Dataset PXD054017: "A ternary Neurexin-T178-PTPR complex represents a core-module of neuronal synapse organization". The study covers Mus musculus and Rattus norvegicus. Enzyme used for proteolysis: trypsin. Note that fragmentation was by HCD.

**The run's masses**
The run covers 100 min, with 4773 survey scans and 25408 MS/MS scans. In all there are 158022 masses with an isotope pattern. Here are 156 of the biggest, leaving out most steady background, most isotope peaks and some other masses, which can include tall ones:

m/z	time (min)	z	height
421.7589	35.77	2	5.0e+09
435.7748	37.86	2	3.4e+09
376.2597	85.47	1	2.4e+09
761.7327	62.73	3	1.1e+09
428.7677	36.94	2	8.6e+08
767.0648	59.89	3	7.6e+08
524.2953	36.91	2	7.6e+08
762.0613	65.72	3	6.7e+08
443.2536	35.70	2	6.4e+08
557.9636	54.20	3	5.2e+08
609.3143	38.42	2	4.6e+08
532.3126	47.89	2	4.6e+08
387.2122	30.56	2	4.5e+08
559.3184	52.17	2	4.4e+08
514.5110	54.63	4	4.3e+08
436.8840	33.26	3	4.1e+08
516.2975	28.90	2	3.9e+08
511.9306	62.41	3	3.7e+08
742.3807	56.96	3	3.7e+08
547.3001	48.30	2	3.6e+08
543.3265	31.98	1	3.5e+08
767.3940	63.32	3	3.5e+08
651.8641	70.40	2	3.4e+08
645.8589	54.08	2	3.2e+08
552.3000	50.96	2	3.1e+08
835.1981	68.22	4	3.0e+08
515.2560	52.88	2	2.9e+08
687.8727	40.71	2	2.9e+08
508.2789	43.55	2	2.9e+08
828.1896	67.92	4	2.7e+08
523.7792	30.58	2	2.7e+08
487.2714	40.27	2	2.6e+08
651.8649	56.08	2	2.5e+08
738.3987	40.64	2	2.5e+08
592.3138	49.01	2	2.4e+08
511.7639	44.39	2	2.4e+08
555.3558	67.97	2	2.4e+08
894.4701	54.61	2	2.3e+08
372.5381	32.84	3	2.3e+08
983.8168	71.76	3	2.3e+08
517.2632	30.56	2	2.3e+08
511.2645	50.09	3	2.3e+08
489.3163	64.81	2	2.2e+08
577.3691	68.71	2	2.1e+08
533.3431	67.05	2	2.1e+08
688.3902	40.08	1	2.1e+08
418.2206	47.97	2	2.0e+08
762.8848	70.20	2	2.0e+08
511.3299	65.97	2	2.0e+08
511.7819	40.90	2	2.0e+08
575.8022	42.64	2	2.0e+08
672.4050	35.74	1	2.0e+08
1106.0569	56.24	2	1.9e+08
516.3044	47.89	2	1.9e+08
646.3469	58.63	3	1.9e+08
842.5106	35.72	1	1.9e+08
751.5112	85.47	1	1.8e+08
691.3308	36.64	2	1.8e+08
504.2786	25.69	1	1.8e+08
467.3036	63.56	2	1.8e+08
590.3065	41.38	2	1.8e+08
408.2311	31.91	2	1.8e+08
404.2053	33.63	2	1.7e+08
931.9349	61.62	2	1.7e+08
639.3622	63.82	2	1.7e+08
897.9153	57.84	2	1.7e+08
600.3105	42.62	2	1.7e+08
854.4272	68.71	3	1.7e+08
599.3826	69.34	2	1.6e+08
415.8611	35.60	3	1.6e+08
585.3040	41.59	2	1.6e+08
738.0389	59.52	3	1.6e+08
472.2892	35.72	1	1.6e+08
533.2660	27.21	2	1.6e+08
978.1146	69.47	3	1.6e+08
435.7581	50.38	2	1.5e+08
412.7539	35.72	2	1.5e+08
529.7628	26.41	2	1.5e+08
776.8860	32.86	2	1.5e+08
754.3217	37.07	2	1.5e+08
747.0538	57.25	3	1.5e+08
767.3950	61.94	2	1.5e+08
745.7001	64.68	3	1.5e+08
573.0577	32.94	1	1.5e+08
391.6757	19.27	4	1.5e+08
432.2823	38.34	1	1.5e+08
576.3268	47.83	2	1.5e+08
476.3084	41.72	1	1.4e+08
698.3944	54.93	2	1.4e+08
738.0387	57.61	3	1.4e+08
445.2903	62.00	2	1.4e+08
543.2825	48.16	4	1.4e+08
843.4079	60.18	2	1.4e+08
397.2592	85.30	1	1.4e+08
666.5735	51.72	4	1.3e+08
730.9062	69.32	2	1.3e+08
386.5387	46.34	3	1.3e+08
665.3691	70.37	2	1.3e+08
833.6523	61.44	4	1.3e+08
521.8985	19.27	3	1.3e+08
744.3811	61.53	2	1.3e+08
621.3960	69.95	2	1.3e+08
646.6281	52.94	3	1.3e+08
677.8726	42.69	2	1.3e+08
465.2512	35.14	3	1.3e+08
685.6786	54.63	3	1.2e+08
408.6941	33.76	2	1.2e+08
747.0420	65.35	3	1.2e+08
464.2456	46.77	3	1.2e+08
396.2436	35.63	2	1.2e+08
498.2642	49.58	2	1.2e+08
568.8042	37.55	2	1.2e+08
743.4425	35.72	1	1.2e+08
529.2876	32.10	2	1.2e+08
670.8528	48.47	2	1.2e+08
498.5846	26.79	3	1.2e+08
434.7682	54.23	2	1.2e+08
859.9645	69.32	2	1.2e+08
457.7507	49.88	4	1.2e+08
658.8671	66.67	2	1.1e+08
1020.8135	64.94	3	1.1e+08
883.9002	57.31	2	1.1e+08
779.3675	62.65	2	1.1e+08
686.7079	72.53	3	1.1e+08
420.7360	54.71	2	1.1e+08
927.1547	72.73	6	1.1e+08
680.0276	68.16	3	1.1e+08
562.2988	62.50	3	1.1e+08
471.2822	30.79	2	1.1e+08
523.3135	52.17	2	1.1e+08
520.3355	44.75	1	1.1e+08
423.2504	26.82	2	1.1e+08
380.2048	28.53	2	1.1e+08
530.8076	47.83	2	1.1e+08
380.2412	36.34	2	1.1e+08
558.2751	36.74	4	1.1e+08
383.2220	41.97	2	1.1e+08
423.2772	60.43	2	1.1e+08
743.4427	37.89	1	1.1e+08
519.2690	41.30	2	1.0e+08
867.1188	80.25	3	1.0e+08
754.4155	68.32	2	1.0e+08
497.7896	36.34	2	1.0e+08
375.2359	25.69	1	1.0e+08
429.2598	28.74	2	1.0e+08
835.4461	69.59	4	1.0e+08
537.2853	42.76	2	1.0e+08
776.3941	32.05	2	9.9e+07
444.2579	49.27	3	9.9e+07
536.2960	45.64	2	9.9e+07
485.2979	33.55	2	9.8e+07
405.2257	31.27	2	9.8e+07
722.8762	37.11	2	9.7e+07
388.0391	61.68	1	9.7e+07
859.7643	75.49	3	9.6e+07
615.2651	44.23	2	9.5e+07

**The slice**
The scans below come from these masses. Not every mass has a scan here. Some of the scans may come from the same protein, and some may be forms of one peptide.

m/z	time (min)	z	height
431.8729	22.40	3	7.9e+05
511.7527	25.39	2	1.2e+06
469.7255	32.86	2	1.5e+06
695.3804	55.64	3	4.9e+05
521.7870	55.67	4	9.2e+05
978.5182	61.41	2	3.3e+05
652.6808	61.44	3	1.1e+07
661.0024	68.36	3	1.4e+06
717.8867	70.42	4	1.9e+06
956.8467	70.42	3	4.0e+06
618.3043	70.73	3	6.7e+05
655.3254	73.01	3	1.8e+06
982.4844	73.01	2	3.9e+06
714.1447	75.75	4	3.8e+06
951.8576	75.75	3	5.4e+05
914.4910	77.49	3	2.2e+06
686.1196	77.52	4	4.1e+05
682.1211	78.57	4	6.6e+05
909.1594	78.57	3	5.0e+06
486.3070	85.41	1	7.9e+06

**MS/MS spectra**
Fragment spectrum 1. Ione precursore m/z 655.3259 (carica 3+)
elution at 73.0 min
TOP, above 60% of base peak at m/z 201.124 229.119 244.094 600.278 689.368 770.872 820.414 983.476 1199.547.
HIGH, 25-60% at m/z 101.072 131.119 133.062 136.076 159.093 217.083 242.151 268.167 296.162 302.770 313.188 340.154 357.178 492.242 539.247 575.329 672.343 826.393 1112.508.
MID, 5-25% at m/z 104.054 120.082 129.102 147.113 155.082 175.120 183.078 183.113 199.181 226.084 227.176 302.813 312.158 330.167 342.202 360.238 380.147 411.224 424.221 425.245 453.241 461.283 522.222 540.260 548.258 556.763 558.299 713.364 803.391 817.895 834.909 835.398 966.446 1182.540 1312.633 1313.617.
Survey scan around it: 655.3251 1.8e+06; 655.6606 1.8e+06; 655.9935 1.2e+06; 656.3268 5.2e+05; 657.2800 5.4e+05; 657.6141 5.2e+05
Hits:
1. (-17.03)-QALQDLLSEYMNNTGRK [very strong]
Source protein: Catenin alpha-2 (Ctnna2, Q61301, Mus musculus)
What each peak is: imm(Q) 101.072, imm(M) 104.054, y1-H2O 129.102, imm(Y) 136.076, y1 147.113, a2 155.082, b2 183.078, int. LS-H2O 183.113, int. LL-CO 199.181, int. LS 201.124, int. SE 217.083, int. LL 227.176, int. DL 229.119, int. LQ 242.151, int. QD 244.094, a3 268.167, b3 296.162, int. LSE-H2O 312.158, int. ALQ 313.188, int. LSE 330.167, int. DLL 342.202, int. LQD 357.178, y3 360.238, int. SEY 380.147, b4 424.221, y4 461.283, y8^2 492.242, b5-NH3 522.222, b5 539.247, y9^2 556.763, y5-NH3 558.299, y5 575.329, y10^2 600.278, y6-NH3 672.343, y6 689.368, y12^2 713.364, y13^2 770.872, y7-NH3 803.391, y7 820.414, y14-NH3^2 826.393, y14^2 834.909, y8-NH3 966.446, y8 983.476, y9 1112.508, y10 1199.547, y11 1312.633

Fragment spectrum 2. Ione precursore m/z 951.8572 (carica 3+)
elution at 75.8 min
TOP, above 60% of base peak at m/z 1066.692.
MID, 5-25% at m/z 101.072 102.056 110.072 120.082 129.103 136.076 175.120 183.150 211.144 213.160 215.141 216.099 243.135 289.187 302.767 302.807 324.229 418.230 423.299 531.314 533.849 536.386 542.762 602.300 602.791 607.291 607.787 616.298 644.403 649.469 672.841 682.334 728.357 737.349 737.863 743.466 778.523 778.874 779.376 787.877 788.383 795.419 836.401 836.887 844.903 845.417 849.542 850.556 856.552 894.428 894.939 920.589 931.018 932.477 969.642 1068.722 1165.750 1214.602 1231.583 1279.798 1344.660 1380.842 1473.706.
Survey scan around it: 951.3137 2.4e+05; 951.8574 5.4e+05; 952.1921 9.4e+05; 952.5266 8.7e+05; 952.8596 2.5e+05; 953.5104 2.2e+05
Hits:
1. KAVMDHISDSFLETNVPLLVLIEAAK [very strong]
Source protein: Catenin alpha-2 (Ctnna2, Q61301, Mus musculus)
What each peak is: imm(E) 102.056, imm(H) 110.072, imm(F) 120.082, y1-H2O 129.103, int. PL-CO 183.150, int. PL 211.144, int. LV 213.160, int. LE-CO 215.141, int. TN 216.099, int. LE 243.135, y3 289.187, int. PLL 324.229, y4 418.230, int. VPLL 423.299, y5 531.314, y10^2 533.849, b10^2 542.762, b11-H2O^2 607.291, b11-NH3^2 607.787, b11^2 616.298, y6 644.403, int. PLLVLI 649.469, b12^2 672.841, b6 682.334, b13-H2O^2 728.357, b13^2 737.349, y7 743.466, b14-H2O^2 778.874, b14-NH3^2 779.376, b14^2 787.877, b14^2 13C 788.383, b7 795.419, b15-NH3^2 836.401, b15^2 844.903, y8 856.552, b16^2 894.428, y9 969.642, y10 1066.692, y11 1165.750, b11 1231.583, y12 1279.798, b12 1344.660, y13 1380.842, b13 1473.706

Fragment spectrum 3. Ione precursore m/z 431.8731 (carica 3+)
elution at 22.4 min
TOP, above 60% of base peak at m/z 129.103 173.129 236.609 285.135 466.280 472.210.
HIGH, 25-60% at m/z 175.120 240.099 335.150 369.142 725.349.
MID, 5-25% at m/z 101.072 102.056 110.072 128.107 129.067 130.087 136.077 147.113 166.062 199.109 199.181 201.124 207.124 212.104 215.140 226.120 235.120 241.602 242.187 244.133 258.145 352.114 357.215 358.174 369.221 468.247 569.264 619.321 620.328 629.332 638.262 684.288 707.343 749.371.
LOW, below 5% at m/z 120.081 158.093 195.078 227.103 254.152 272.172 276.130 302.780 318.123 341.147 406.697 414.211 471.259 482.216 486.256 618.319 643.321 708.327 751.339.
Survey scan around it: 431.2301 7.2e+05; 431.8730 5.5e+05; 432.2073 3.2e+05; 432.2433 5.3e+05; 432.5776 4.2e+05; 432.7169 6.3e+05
Hits:
1. (-17.03)-QQELKDPHC(+57.02)R [very strong]
Source protein: Catenin alpha-2 (Ctnna2, Q61301, Mus musculus)
What each peak is: imm(Q) 101.072, imm(E) 102.056, imm(H) 110.072, y1-NH3 158.093, y1 175.120, int. PH-CO 207.124, a2 212.104, int. PH 235.120, y3^2 236.609, b2 240.099, int. LK 242.187, y4^2 285.135, y2-NH3 318.123, y2 335.150, a3 341.147, b3-NH3 352.114, int. LKD 357.215, b3 369.142, y6^2 406.697, y3 472.210, int. ELKD 486.256, y4 569.264, y5 684.288, b6-H2O 707.343, b6-NH3 708.327, b6 725.349

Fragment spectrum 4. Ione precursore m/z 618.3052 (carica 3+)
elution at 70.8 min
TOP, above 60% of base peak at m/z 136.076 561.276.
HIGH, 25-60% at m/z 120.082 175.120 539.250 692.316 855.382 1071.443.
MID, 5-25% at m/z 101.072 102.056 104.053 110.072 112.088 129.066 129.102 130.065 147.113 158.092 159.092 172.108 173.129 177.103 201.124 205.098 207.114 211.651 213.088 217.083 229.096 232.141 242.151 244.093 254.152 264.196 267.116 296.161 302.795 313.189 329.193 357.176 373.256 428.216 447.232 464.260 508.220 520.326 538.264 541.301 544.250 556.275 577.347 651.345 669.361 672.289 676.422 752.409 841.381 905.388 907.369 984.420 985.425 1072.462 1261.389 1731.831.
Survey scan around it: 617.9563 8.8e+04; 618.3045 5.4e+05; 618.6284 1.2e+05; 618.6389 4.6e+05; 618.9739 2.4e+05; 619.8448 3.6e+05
Hits:
1. QALQDLLSEYMNNTGR [very strong]
Source protein: Catenin alpha-2 (Ctnna2, Q61301, Mus musculus)
What each peak is: a1 101.072, imm(E) 102.056, imm(M) 104.053, imm(R-NH3) 112.088, imm(Y) 136.076, y1-NH3 158.092, a2 172.108, int. LS-CO 173.129, y1 175.120, int. LS 201.124, int. SE 217.083, int. NN 229.096, y2 232.141, int. LQ 242.151, int. QD 244.093, b3-NH3 296.161, b3 313.189, int. LQD 357.176, int. ALQD 428.216, y4 447.232, b5-H2O 538.264, b5-NH3 539.250, y5-NH3 544.250, b5 556.275, y5 561.276, b6-H2O 651.345, b6 669.361, y6 692.316, y7 855.382, y8 984.420, y8 13C 985.425, y9 1071.443

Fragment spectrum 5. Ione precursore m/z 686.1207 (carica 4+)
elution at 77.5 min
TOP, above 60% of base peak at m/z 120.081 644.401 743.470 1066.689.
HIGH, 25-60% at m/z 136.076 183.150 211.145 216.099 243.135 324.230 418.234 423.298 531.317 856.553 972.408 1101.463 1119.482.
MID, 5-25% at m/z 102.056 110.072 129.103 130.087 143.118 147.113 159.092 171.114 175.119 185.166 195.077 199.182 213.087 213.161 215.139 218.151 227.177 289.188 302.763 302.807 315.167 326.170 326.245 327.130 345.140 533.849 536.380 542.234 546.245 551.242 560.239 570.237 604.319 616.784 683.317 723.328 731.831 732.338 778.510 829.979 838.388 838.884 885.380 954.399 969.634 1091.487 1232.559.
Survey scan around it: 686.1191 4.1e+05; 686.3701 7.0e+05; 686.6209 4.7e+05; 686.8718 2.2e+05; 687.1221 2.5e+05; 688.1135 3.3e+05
Relative to scan 2, the neutral mass is about 112.10 Da lighter. Shared peaks include that scan's y4, y5, y6, y7, y8, y9, y10 and y10^2. Moved by the same mass, divided by the ion's charge: that scan's b6 to 570.237 (b5 here), b7 to 683.317 (b6 here), b11 to 1119.482 (b10 here), b11^2 to 560.239 (b10^2 here), b12 to 1232.559 (b11 here).
Hits:
1. AVM(+15.99)DHISDSFLETNVPLLVLIEAAK [very strong]
Source protein: Catenin alpha-2 (Ctnna2, Q61301, Mus musculus)
What each peak is: imm(E) 102.056, imm(H) 110.072, imm(F) 120.081, y1-H2O 129.103, y1-NH3 130.087, a2 143.118, y1 147.113, b2 171.114, int. PL-CO 183.150, int. LV-CO 185.166, int. LL-CO 199.182, int. PL 211.145, int. LV 213.161, int. LE-CO 215.139, int. TN 216.099, y2 218.151, int. LL 227.177, int. LE 243.135, y3 289.188, int. TNV 315.167, int. PLL 324.230, int. LLV 326.245, int. ETN-H2O 327.130, int. ETN 345.140, y4 418.234, int. VPLL 423.298, y5 531.317, y10^2 533.849, int. PLLVL 536.380, b10-H2O^2 551.242, b10^2 560.239, b5 570.237, b11^2 616.784, y6 644.401, b6 683.317, b13^2 731.831, b13^2 13C 732.338, y7 743.470, b15^2 838.388, b15^2 13C 838.884, y8 856.553, b8 885.380, b9-H2O 954.399, y9 969.634, b9 972.408, y10 1066.689, a10 1091.487, b10-H2O 1101.463, b10 1119.482, b11 1232.559

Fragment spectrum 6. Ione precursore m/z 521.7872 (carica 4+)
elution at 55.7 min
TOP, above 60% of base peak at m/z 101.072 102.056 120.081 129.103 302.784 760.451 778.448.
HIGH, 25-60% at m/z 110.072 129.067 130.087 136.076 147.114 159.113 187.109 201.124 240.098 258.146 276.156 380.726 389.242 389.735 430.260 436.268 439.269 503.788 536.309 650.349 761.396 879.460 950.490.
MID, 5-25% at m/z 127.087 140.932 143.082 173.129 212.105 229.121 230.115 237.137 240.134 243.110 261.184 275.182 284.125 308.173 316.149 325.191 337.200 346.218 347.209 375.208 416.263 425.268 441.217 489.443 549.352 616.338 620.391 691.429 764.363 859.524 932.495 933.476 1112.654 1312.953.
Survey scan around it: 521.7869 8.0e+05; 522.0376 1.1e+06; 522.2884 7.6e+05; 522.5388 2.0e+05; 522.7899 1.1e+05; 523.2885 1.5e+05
Hits:
1. KAHVLAASVEQATQNFLEK [very strong]
Source protein: Catenin alpha-2 (Ctnna2, Q61301, Mus musculus)
What each peak is: imm(Q) 101.072, imm(E) 102.056, imm(H) 110.072, imm(F) 120.081, y1-H2O 129.103, y1-NH3 130.087, int. AA 143.082, y1 147.114, int. SV-CO 159.113, int. SV 187.109, int. VE-CO 201.124, int. TQ-H2O 212.105, int. VE 229.121, int. TQ 230.115, int. HV 237.137, int. QN 243.110, y2-H2O 258.146, b5^2 275.182, y2 276.156, int. AHV 308.173, int. SVE 316.149, b3 337.200, b7^2 346.218, b8-H2O^2 380.726, y3 389.242, b8^2 389.735, b9-H2O^2 430.260, b4 436.268, b9^2 439.269, b10^2 503.788, y4 536.309, b5 549.352, b6 620.391, y5 650.349, b7 691.429, b8-H2O 760.451, b9-H2O 859.524, y7 879.460, y8-H2O 932.495, y8-NH3 933.476, y8 950.490

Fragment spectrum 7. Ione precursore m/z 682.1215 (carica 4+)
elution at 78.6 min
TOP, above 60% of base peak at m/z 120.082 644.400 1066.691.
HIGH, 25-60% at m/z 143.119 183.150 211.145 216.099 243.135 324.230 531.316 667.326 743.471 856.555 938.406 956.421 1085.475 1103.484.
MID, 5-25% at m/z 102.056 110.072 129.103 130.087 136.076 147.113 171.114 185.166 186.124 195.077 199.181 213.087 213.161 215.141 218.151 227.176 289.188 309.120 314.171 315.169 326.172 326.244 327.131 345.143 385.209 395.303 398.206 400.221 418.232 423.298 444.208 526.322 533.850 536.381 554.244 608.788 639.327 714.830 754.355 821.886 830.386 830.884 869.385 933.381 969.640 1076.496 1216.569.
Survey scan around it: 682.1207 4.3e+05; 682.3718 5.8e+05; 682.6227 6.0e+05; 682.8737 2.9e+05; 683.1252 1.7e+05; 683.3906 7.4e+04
Relative to scan 5, this peptide measures about 16.00 Da lighter. Recurring here: that scan's y4, y5, y6, y7, y8, y9, y10 and y10^2. Moved by the same mass: scan 5's b5 to 554.244, b6 to 667.326, b8 to 869.385, b9 to 956.421, b10 to 1103.484.
Hits:
1. AVMDHISDSFLETNVPLLVLIEAAK [very strong]
Source protein: Catenin alpha-2 (Ctnna2, Q61301, Mus musculus)
What each peak is: imm(E) 102.056, imm(H) 110.072, imm(F) 120.082, y1-H2O 129.103, y1-NH3 130.087, a2 143.119, y1 147.113, b2 171.114, int. PL-CO 183.150, int. LV-CO 185.166, int. LL-CO 199.181, int. PL 211.145, int. LV 213.161, int. LE-CO 215.141, int. TN 216.099, y2 218.151, int. LL 227.176, int. LE 243.135, y3 289.188, int. IEA 314.171, int. TNV 315.169, int. PLL 324.230, int. LLV 326.244, int. ETN-H2O 327.131, int. ETN 345.143, int. IEAA 385.209, y4-H2O 400.221, y4 418.232, int. VPLL 423.298, int. ETNV 444.208, y5 531.316, y10^2 533.850, int. PLLVL 536.381, b5 554.244, b11^2 608.788, a6 639.327, y6 644.400, b6 667.326, b13-H2O^2 714.830, y7 743.471, b7 754.355, b15-NH3^2 821.886, b15^2 830.386, b15^2 13C 830.884, y8 856.555, b8 869.385, b9-H2O 938.406, b9 956.421, y9 969.640, y10 1066.691, b10-H2O 1085.475, b10 1103.484, b11 1216.569

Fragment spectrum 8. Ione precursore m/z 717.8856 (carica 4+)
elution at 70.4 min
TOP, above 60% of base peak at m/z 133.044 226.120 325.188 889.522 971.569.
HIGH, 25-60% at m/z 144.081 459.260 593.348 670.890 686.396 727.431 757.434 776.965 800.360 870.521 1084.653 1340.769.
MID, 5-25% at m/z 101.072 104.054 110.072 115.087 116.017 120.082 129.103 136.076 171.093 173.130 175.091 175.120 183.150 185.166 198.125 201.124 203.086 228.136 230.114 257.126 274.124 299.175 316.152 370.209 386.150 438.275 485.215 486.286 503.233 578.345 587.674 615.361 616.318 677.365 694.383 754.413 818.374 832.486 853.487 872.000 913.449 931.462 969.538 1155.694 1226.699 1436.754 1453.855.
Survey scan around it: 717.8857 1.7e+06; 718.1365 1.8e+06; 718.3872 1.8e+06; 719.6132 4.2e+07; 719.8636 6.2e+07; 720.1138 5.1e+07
Hits:
1. MAATQIDSLC(+57.02)PQVINAALTLAARPQSK [very strong]
Source protein: Catenin alpha-2 (Ctnna2, Q61301, Mus musculus)
What each peak is: imm(Q) 101.072, imm(M) 104.054, y1-H2O 129.103, imm(C(cam)) 133.044, int. SL-CO 173.130, a2 175.091, int. PQ-CO 198.125, int. SL 201.124, b2 203.086, int. PQ 226.120, int. QV 228.136, int. TQ 230.114, int. NAA 257.126, b3 274.124, y5-H2O^2 299.175, int. IDS 316.152, int. PQV 325.188, int. INAA 370.209, int. C(+57.02)PQ 386.150, int. PQVI 438.275, y4 459.260, b5-H2O 485.215, y9^2 486.286, b5 503.233, y11^2 578.345, y17^3 593.348, y5 615.361, b6 616.318, y13^2 670.890, y6 686.396, y14^2 727.431, y7 757.434, y15^2 776.965, b8-H2O 800.360, b8 818.374, y16-NH3^2 832.486, y8-NH3 853.487, y8 870.521, y17^2 889.522, b9-H2O 913.449, b9 931.462, y18^2 969.538, y9 971.569, y10 1084.653, y11 1155.694, y13 1340.769, y14 1453.855

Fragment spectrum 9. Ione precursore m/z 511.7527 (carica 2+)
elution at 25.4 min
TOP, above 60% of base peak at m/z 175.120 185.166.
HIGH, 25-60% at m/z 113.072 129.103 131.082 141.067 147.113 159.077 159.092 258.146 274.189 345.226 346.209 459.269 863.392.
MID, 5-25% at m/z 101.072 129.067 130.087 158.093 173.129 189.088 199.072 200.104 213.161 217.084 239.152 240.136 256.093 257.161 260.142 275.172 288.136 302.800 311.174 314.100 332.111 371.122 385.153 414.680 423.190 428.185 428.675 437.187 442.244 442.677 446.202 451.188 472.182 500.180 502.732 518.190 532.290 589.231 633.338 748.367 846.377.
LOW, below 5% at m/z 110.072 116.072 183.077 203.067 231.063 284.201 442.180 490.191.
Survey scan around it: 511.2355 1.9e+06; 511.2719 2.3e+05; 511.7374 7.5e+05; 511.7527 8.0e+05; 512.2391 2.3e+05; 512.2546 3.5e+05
Hits:
1. IVAEC(+47.98)NAVR [strong]
Source protein: Catenin alpha-2 (Ctnna2, Q61301, Mus musculus) (or a close relative)
What each peak is: y1-NH3 158.093, y1 175.120, a2 185.166, b2 213.161, y2-NH3 257.161, y2 274.189, b3 284.201, y3 345.226, y4-NH3 442.244, y8-H2O^2 446.202, y4 459.269

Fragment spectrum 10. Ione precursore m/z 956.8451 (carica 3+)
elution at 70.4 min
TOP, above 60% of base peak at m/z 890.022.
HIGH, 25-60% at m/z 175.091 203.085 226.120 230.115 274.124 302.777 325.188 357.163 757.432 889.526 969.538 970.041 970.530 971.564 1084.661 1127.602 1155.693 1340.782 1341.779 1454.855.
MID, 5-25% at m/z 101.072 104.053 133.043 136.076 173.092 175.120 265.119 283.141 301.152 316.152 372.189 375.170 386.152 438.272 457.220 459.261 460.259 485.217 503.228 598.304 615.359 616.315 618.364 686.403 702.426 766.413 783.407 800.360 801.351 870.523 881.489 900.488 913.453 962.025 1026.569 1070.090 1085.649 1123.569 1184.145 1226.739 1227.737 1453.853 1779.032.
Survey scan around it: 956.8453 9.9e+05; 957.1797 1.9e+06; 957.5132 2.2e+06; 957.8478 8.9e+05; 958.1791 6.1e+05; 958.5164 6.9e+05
Same neutral mass as scan 8, in a different charge state and at about the same time. The peaks in common include scan 8's y8, y9, y10, y11, y13, y14, y17^2 and y18^2.
Hits:
1. MAATQIDSLC(+57.02)PQVINAALTLAARPQSK [very strong]
Source protein: Catenin alpha-2 (Ctnna2, Q61301, Mus musculus)
What each peak is: imm(Q) 101.072, imm(M) 104.053, imm(C(cam)) 133.043, y3-NH3^2 173.092, a2 175.091, b2 203.085, int. PQ 226.120, int. TQ 230.115, b3 274.124, int. ATQ-H2O 283.141, int. ATQ 301.152, int. IDS 316.152, int. PQV 325.188, b4-H2O 357.163, int. AATQ 372.189, b4 375.170, int. C(+57.02)PQ 386.152, int. PQVI 438.272, y4 459.261, b5-H2O 485.217, b5 503.228, b6-H2O 598.304, y5 615.359, b6 616.315, y6 686.403, y7 757.432, b8-H2O 800.360, b8-NH3 801.351, y8 870.523, y17^2 889.526, y17^2 13C 890.022, b9-H2O 913.453, y18^2 969.538, y18^2 13C 970.041, y9 971.564, y10 1084.661, y11 1155.693, y12 1226.739, y13 1340.782, y13 13C 1341.779, y14 1453.853, y14 13C 1454.855

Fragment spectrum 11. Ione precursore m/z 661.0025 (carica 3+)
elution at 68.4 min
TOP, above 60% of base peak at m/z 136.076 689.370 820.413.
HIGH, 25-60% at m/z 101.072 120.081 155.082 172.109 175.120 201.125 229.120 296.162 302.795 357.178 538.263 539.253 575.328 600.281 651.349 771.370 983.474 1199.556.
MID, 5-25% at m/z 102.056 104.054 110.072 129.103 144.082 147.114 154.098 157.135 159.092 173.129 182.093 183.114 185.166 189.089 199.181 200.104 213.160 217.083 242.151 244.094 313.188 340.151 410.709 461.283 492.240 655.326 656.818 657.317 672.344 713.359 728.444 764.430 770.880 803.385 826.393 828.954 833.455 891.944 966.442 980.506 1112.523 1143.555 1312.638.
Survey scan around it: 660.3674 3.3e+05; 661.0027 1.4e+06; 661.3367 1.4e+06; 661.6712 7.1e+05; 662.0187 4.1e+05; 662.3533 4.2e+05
Against scan 1, this peptide measures about 17.03 Da heavier. The peaks in common include that scan's y8, y8^2, y9, y10, y10^2, y11, y12^2 and y13^2. Shifted by that mass: that scan's b2 to 200.104, b3 to 313.188.
Hits:
1. QALQDLLSEYMNNTGRK [very strong]
Source protein: Catenin alpha-2 (Ctnna2, Q61301, Mus musculus)
What each peak is: a1 101.072, imm(E) 102.056, imm(M) 104.054, y1-H2O 129.103, imm(Y) 136.076, y1 147.114, a2 172.109, int. LS-CO 173.129, b2-H2O 182.093, int. LS-H2O 183.114, int. SE-CO 189.089, b2 200.104, int. LS 201.125, int. SE 217.083, int. DL 229.120, int. LQ 242.151, int. QD 244.094, b3-NH3 296.162, b3 313.188, int. LQD 357.178, y7^2 410.709, y4 461.283, y8^2 492.240, b5-H2O 538.263, b5-NH3 539.253, y5 575.328, y10^2 600.281, b6-H2O 651.349, p-NH3^3 655.326, y11^2 656.818, y11^2 13C 657.317, y6-NH3 672.344, y6 689.370, y12^2 713.359, b7-H2O 764.430, y13^2 770.880, y7-NH3 803.385, y7 820.413, y14-NH3^2 826.393, y8-NH3 966.442, b9-H2O 980.506, y8 983.474, y9 1112.523, b10-H2O 1143.555, y10 1199.556, y11 1312.638

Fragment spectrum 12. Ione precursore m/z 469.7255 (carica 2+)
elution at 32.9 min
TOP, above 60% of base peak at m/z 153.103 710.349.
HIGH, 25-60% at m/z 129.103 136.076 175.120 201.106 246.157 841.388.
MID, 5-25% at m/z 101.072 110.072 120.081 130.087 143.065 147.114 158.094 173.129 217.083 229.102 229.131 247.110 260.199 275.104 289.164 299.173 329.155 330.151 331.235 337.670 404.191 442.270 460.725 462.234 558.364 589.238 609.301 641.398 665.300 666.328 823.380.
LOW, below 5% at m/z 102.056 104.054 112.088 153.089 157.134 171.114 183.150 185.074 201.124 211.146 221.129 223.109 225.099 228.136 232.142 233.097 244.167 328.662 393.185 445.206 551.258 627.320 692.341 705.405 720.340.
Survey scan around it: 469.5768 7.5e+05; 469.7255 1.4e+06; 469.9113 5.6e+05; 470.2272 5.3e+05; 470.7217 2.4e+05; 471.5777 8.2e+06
Hits:
1. PMTFSEAR [very strong]
Source protein: Catenin alpha-2 (Ctnna2, Q61301, Mus musculus)
What each peak is: imm(E) 102.056, imm(M) 104.054, imm(R-NH3) 112.088, imm(F) 120.081, y1-NH3 158.094, y1 175.120, a2 201.106, int. SE 217.083, y4-NH3^2 223.109, b2 229.102, y2-NH3 229.131, int. MT 233.097, y2 246.157, b3 330.151, y4-NH3 445.206, p-H2O^2 460.725, y4 462.234, y5 609.301, y6-H2O 692.341, y6 710.349, y7-H2O 823.380, y7 841.388

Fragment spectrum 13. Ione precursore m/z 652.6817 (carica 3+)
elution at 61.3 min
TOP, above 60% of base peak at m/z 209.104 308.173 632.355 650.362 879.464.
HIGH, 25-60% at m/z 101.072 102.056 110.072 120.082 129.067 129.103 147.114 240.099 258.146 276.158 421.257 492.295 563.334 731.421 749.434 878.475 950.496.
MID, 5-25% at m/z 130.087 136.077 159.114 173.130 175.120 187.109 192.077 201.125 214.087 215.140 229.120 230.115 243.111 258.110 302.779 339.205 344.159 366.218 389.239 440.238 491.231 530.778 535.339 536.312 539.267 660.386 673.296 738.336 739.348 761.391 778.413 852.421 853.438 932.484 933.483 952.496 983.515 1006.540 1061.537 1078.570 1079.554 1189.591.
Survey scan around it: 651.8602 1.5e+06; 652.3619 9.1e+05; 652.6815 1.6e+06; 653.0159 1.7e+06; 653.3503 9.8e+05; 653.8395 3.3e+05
Relative to scan 6, this peptide measures about 128.10 Da lighter. Shared peaks include that scan's y1, y2, y3, y4, y7 and y8. Shifted by that mass: scan 6's b3 to 209.104 (b2 here), b4 to 308.173 (b3 here), b5 to 421.257 (b4 here), b6 to 492.295 (b5 here), b7 to 563.334 (b6 here).
Hits:
1. AHVLAASVEQATQNFLEK [very strong]
Source protein: Catenin alpha-2 (Ctnna2, Q61301, Mus musculus)
What each peak is: imm(Q) 101.072, imm(E) 102.056, imm(H) 110.072, imm(F) 120.082, y1-H2O 129.103, y1-NH3 130.087, y1 147.114, int. SV-CO 159.114, int. SV 187.109, int. VE-CO 201.125, b2 209.104, int. VE 229.120, int. TQ 230.115, int. EQ-H2O 240.099, int. QN 243.111, int. EQ 258.110, y2-H2O 258.146, y2 276.158, b3 308.173, int. TQN 344.159, b8-H2O^2 366.218, y3 389.239, b4 421.257, y7^2 440.238, int. TQNF 491.231, b5 492.295, b11-NH3^2 530.778, a6 535.339, y4 536.312, b6 563.334, b7-H2O 632.355, b7 650.362, b8-H2O 731.421, b8 749.434, y6-NH3 761.391, y6 778.413, b9 878.475, y7 879.464, y8-H2O 932.484, y8-NH3 933.483, y8 950.496, b10 1006.540, y9-NH3 1061.537, y9 1078.570, y10-H2O 1189.591

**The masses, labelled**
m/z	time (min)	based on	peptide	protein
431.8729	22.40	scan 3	(-17.03)-QQELKDPHC(+57.02)R	Ctnna2
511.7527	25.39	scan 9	IVAEC(+47.98)NAVR	Ctnna2 (or a close relative)
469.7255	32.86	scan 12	PMTFSEAR	Ctnna2
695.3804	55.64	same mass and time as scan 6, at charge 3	KAHVLAASVEQATQNFLEK	Ctnna2
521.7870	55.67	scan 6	KAHVLAASVEQATQNFLEK	Ctnna2
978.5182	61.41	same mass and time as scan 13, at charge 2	AHVLAASVEQATQNFLEK	Ctnna2
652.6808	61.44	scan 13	AHVLAASVEQATQNFLEK	Ctnna2
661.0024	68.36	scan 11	QALQDLLSEYMNNTGRK	Ctnna2
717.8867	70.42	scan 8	MAATQIDSLC(+57.02)PQVINAALTLAARPQSK	Ctnna2
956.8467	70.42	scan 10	MAATQIDSLC(+57.02)PQVINAALTLAARPQSK	Ctnna2
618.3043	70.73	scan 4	QALQDLLSEYMNNTGR	Ctnna2
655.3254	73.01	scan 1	(-17.03)-QALQDLLSEYMNNTGRK	Ctnna2
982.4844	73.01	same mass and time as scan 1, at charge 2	(-17.03)-QALQDLLSEYMNNTGRK	Ctnna2
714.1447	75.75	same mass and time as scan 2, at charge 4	KAVMDHISDSFLETNVPLLVLIEAAK	Ctnna2
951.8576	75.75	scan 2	KAVMDHISDSFLETNVPLLVLIEAAK	Ctnna2
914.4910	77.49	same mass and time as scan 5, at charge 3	AVM(+15.99)DHISDSFLETNVPLLVLIEAAK	Ctnna2
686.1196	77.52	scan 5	AVM(+15.99)DHISDSFLETNVPLLVLIEAAK	Ctnna2
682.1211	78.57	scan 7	AVMDHISDSFLETNVPLLVLIEAAK	Ctnna2
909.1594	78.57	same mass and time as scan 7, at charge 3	AVMDHISDSFLETNVPLLVLIEAAK	Ctnna2
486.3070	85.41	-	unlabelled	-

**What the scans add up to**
- Scans 1, 2, 3, 4, 5, 6, 7, 8, 9, 10, 11, 12 and 13: 10 peptides of Catenin alpha-2 (Ctnna2, Q61301, Mus musculus). These scans cover residues 56-74, 194-203, 291-298, 331-356, 382-407 and 450-476 of its 953 residues. 1 of the peptides could also come from a close relative.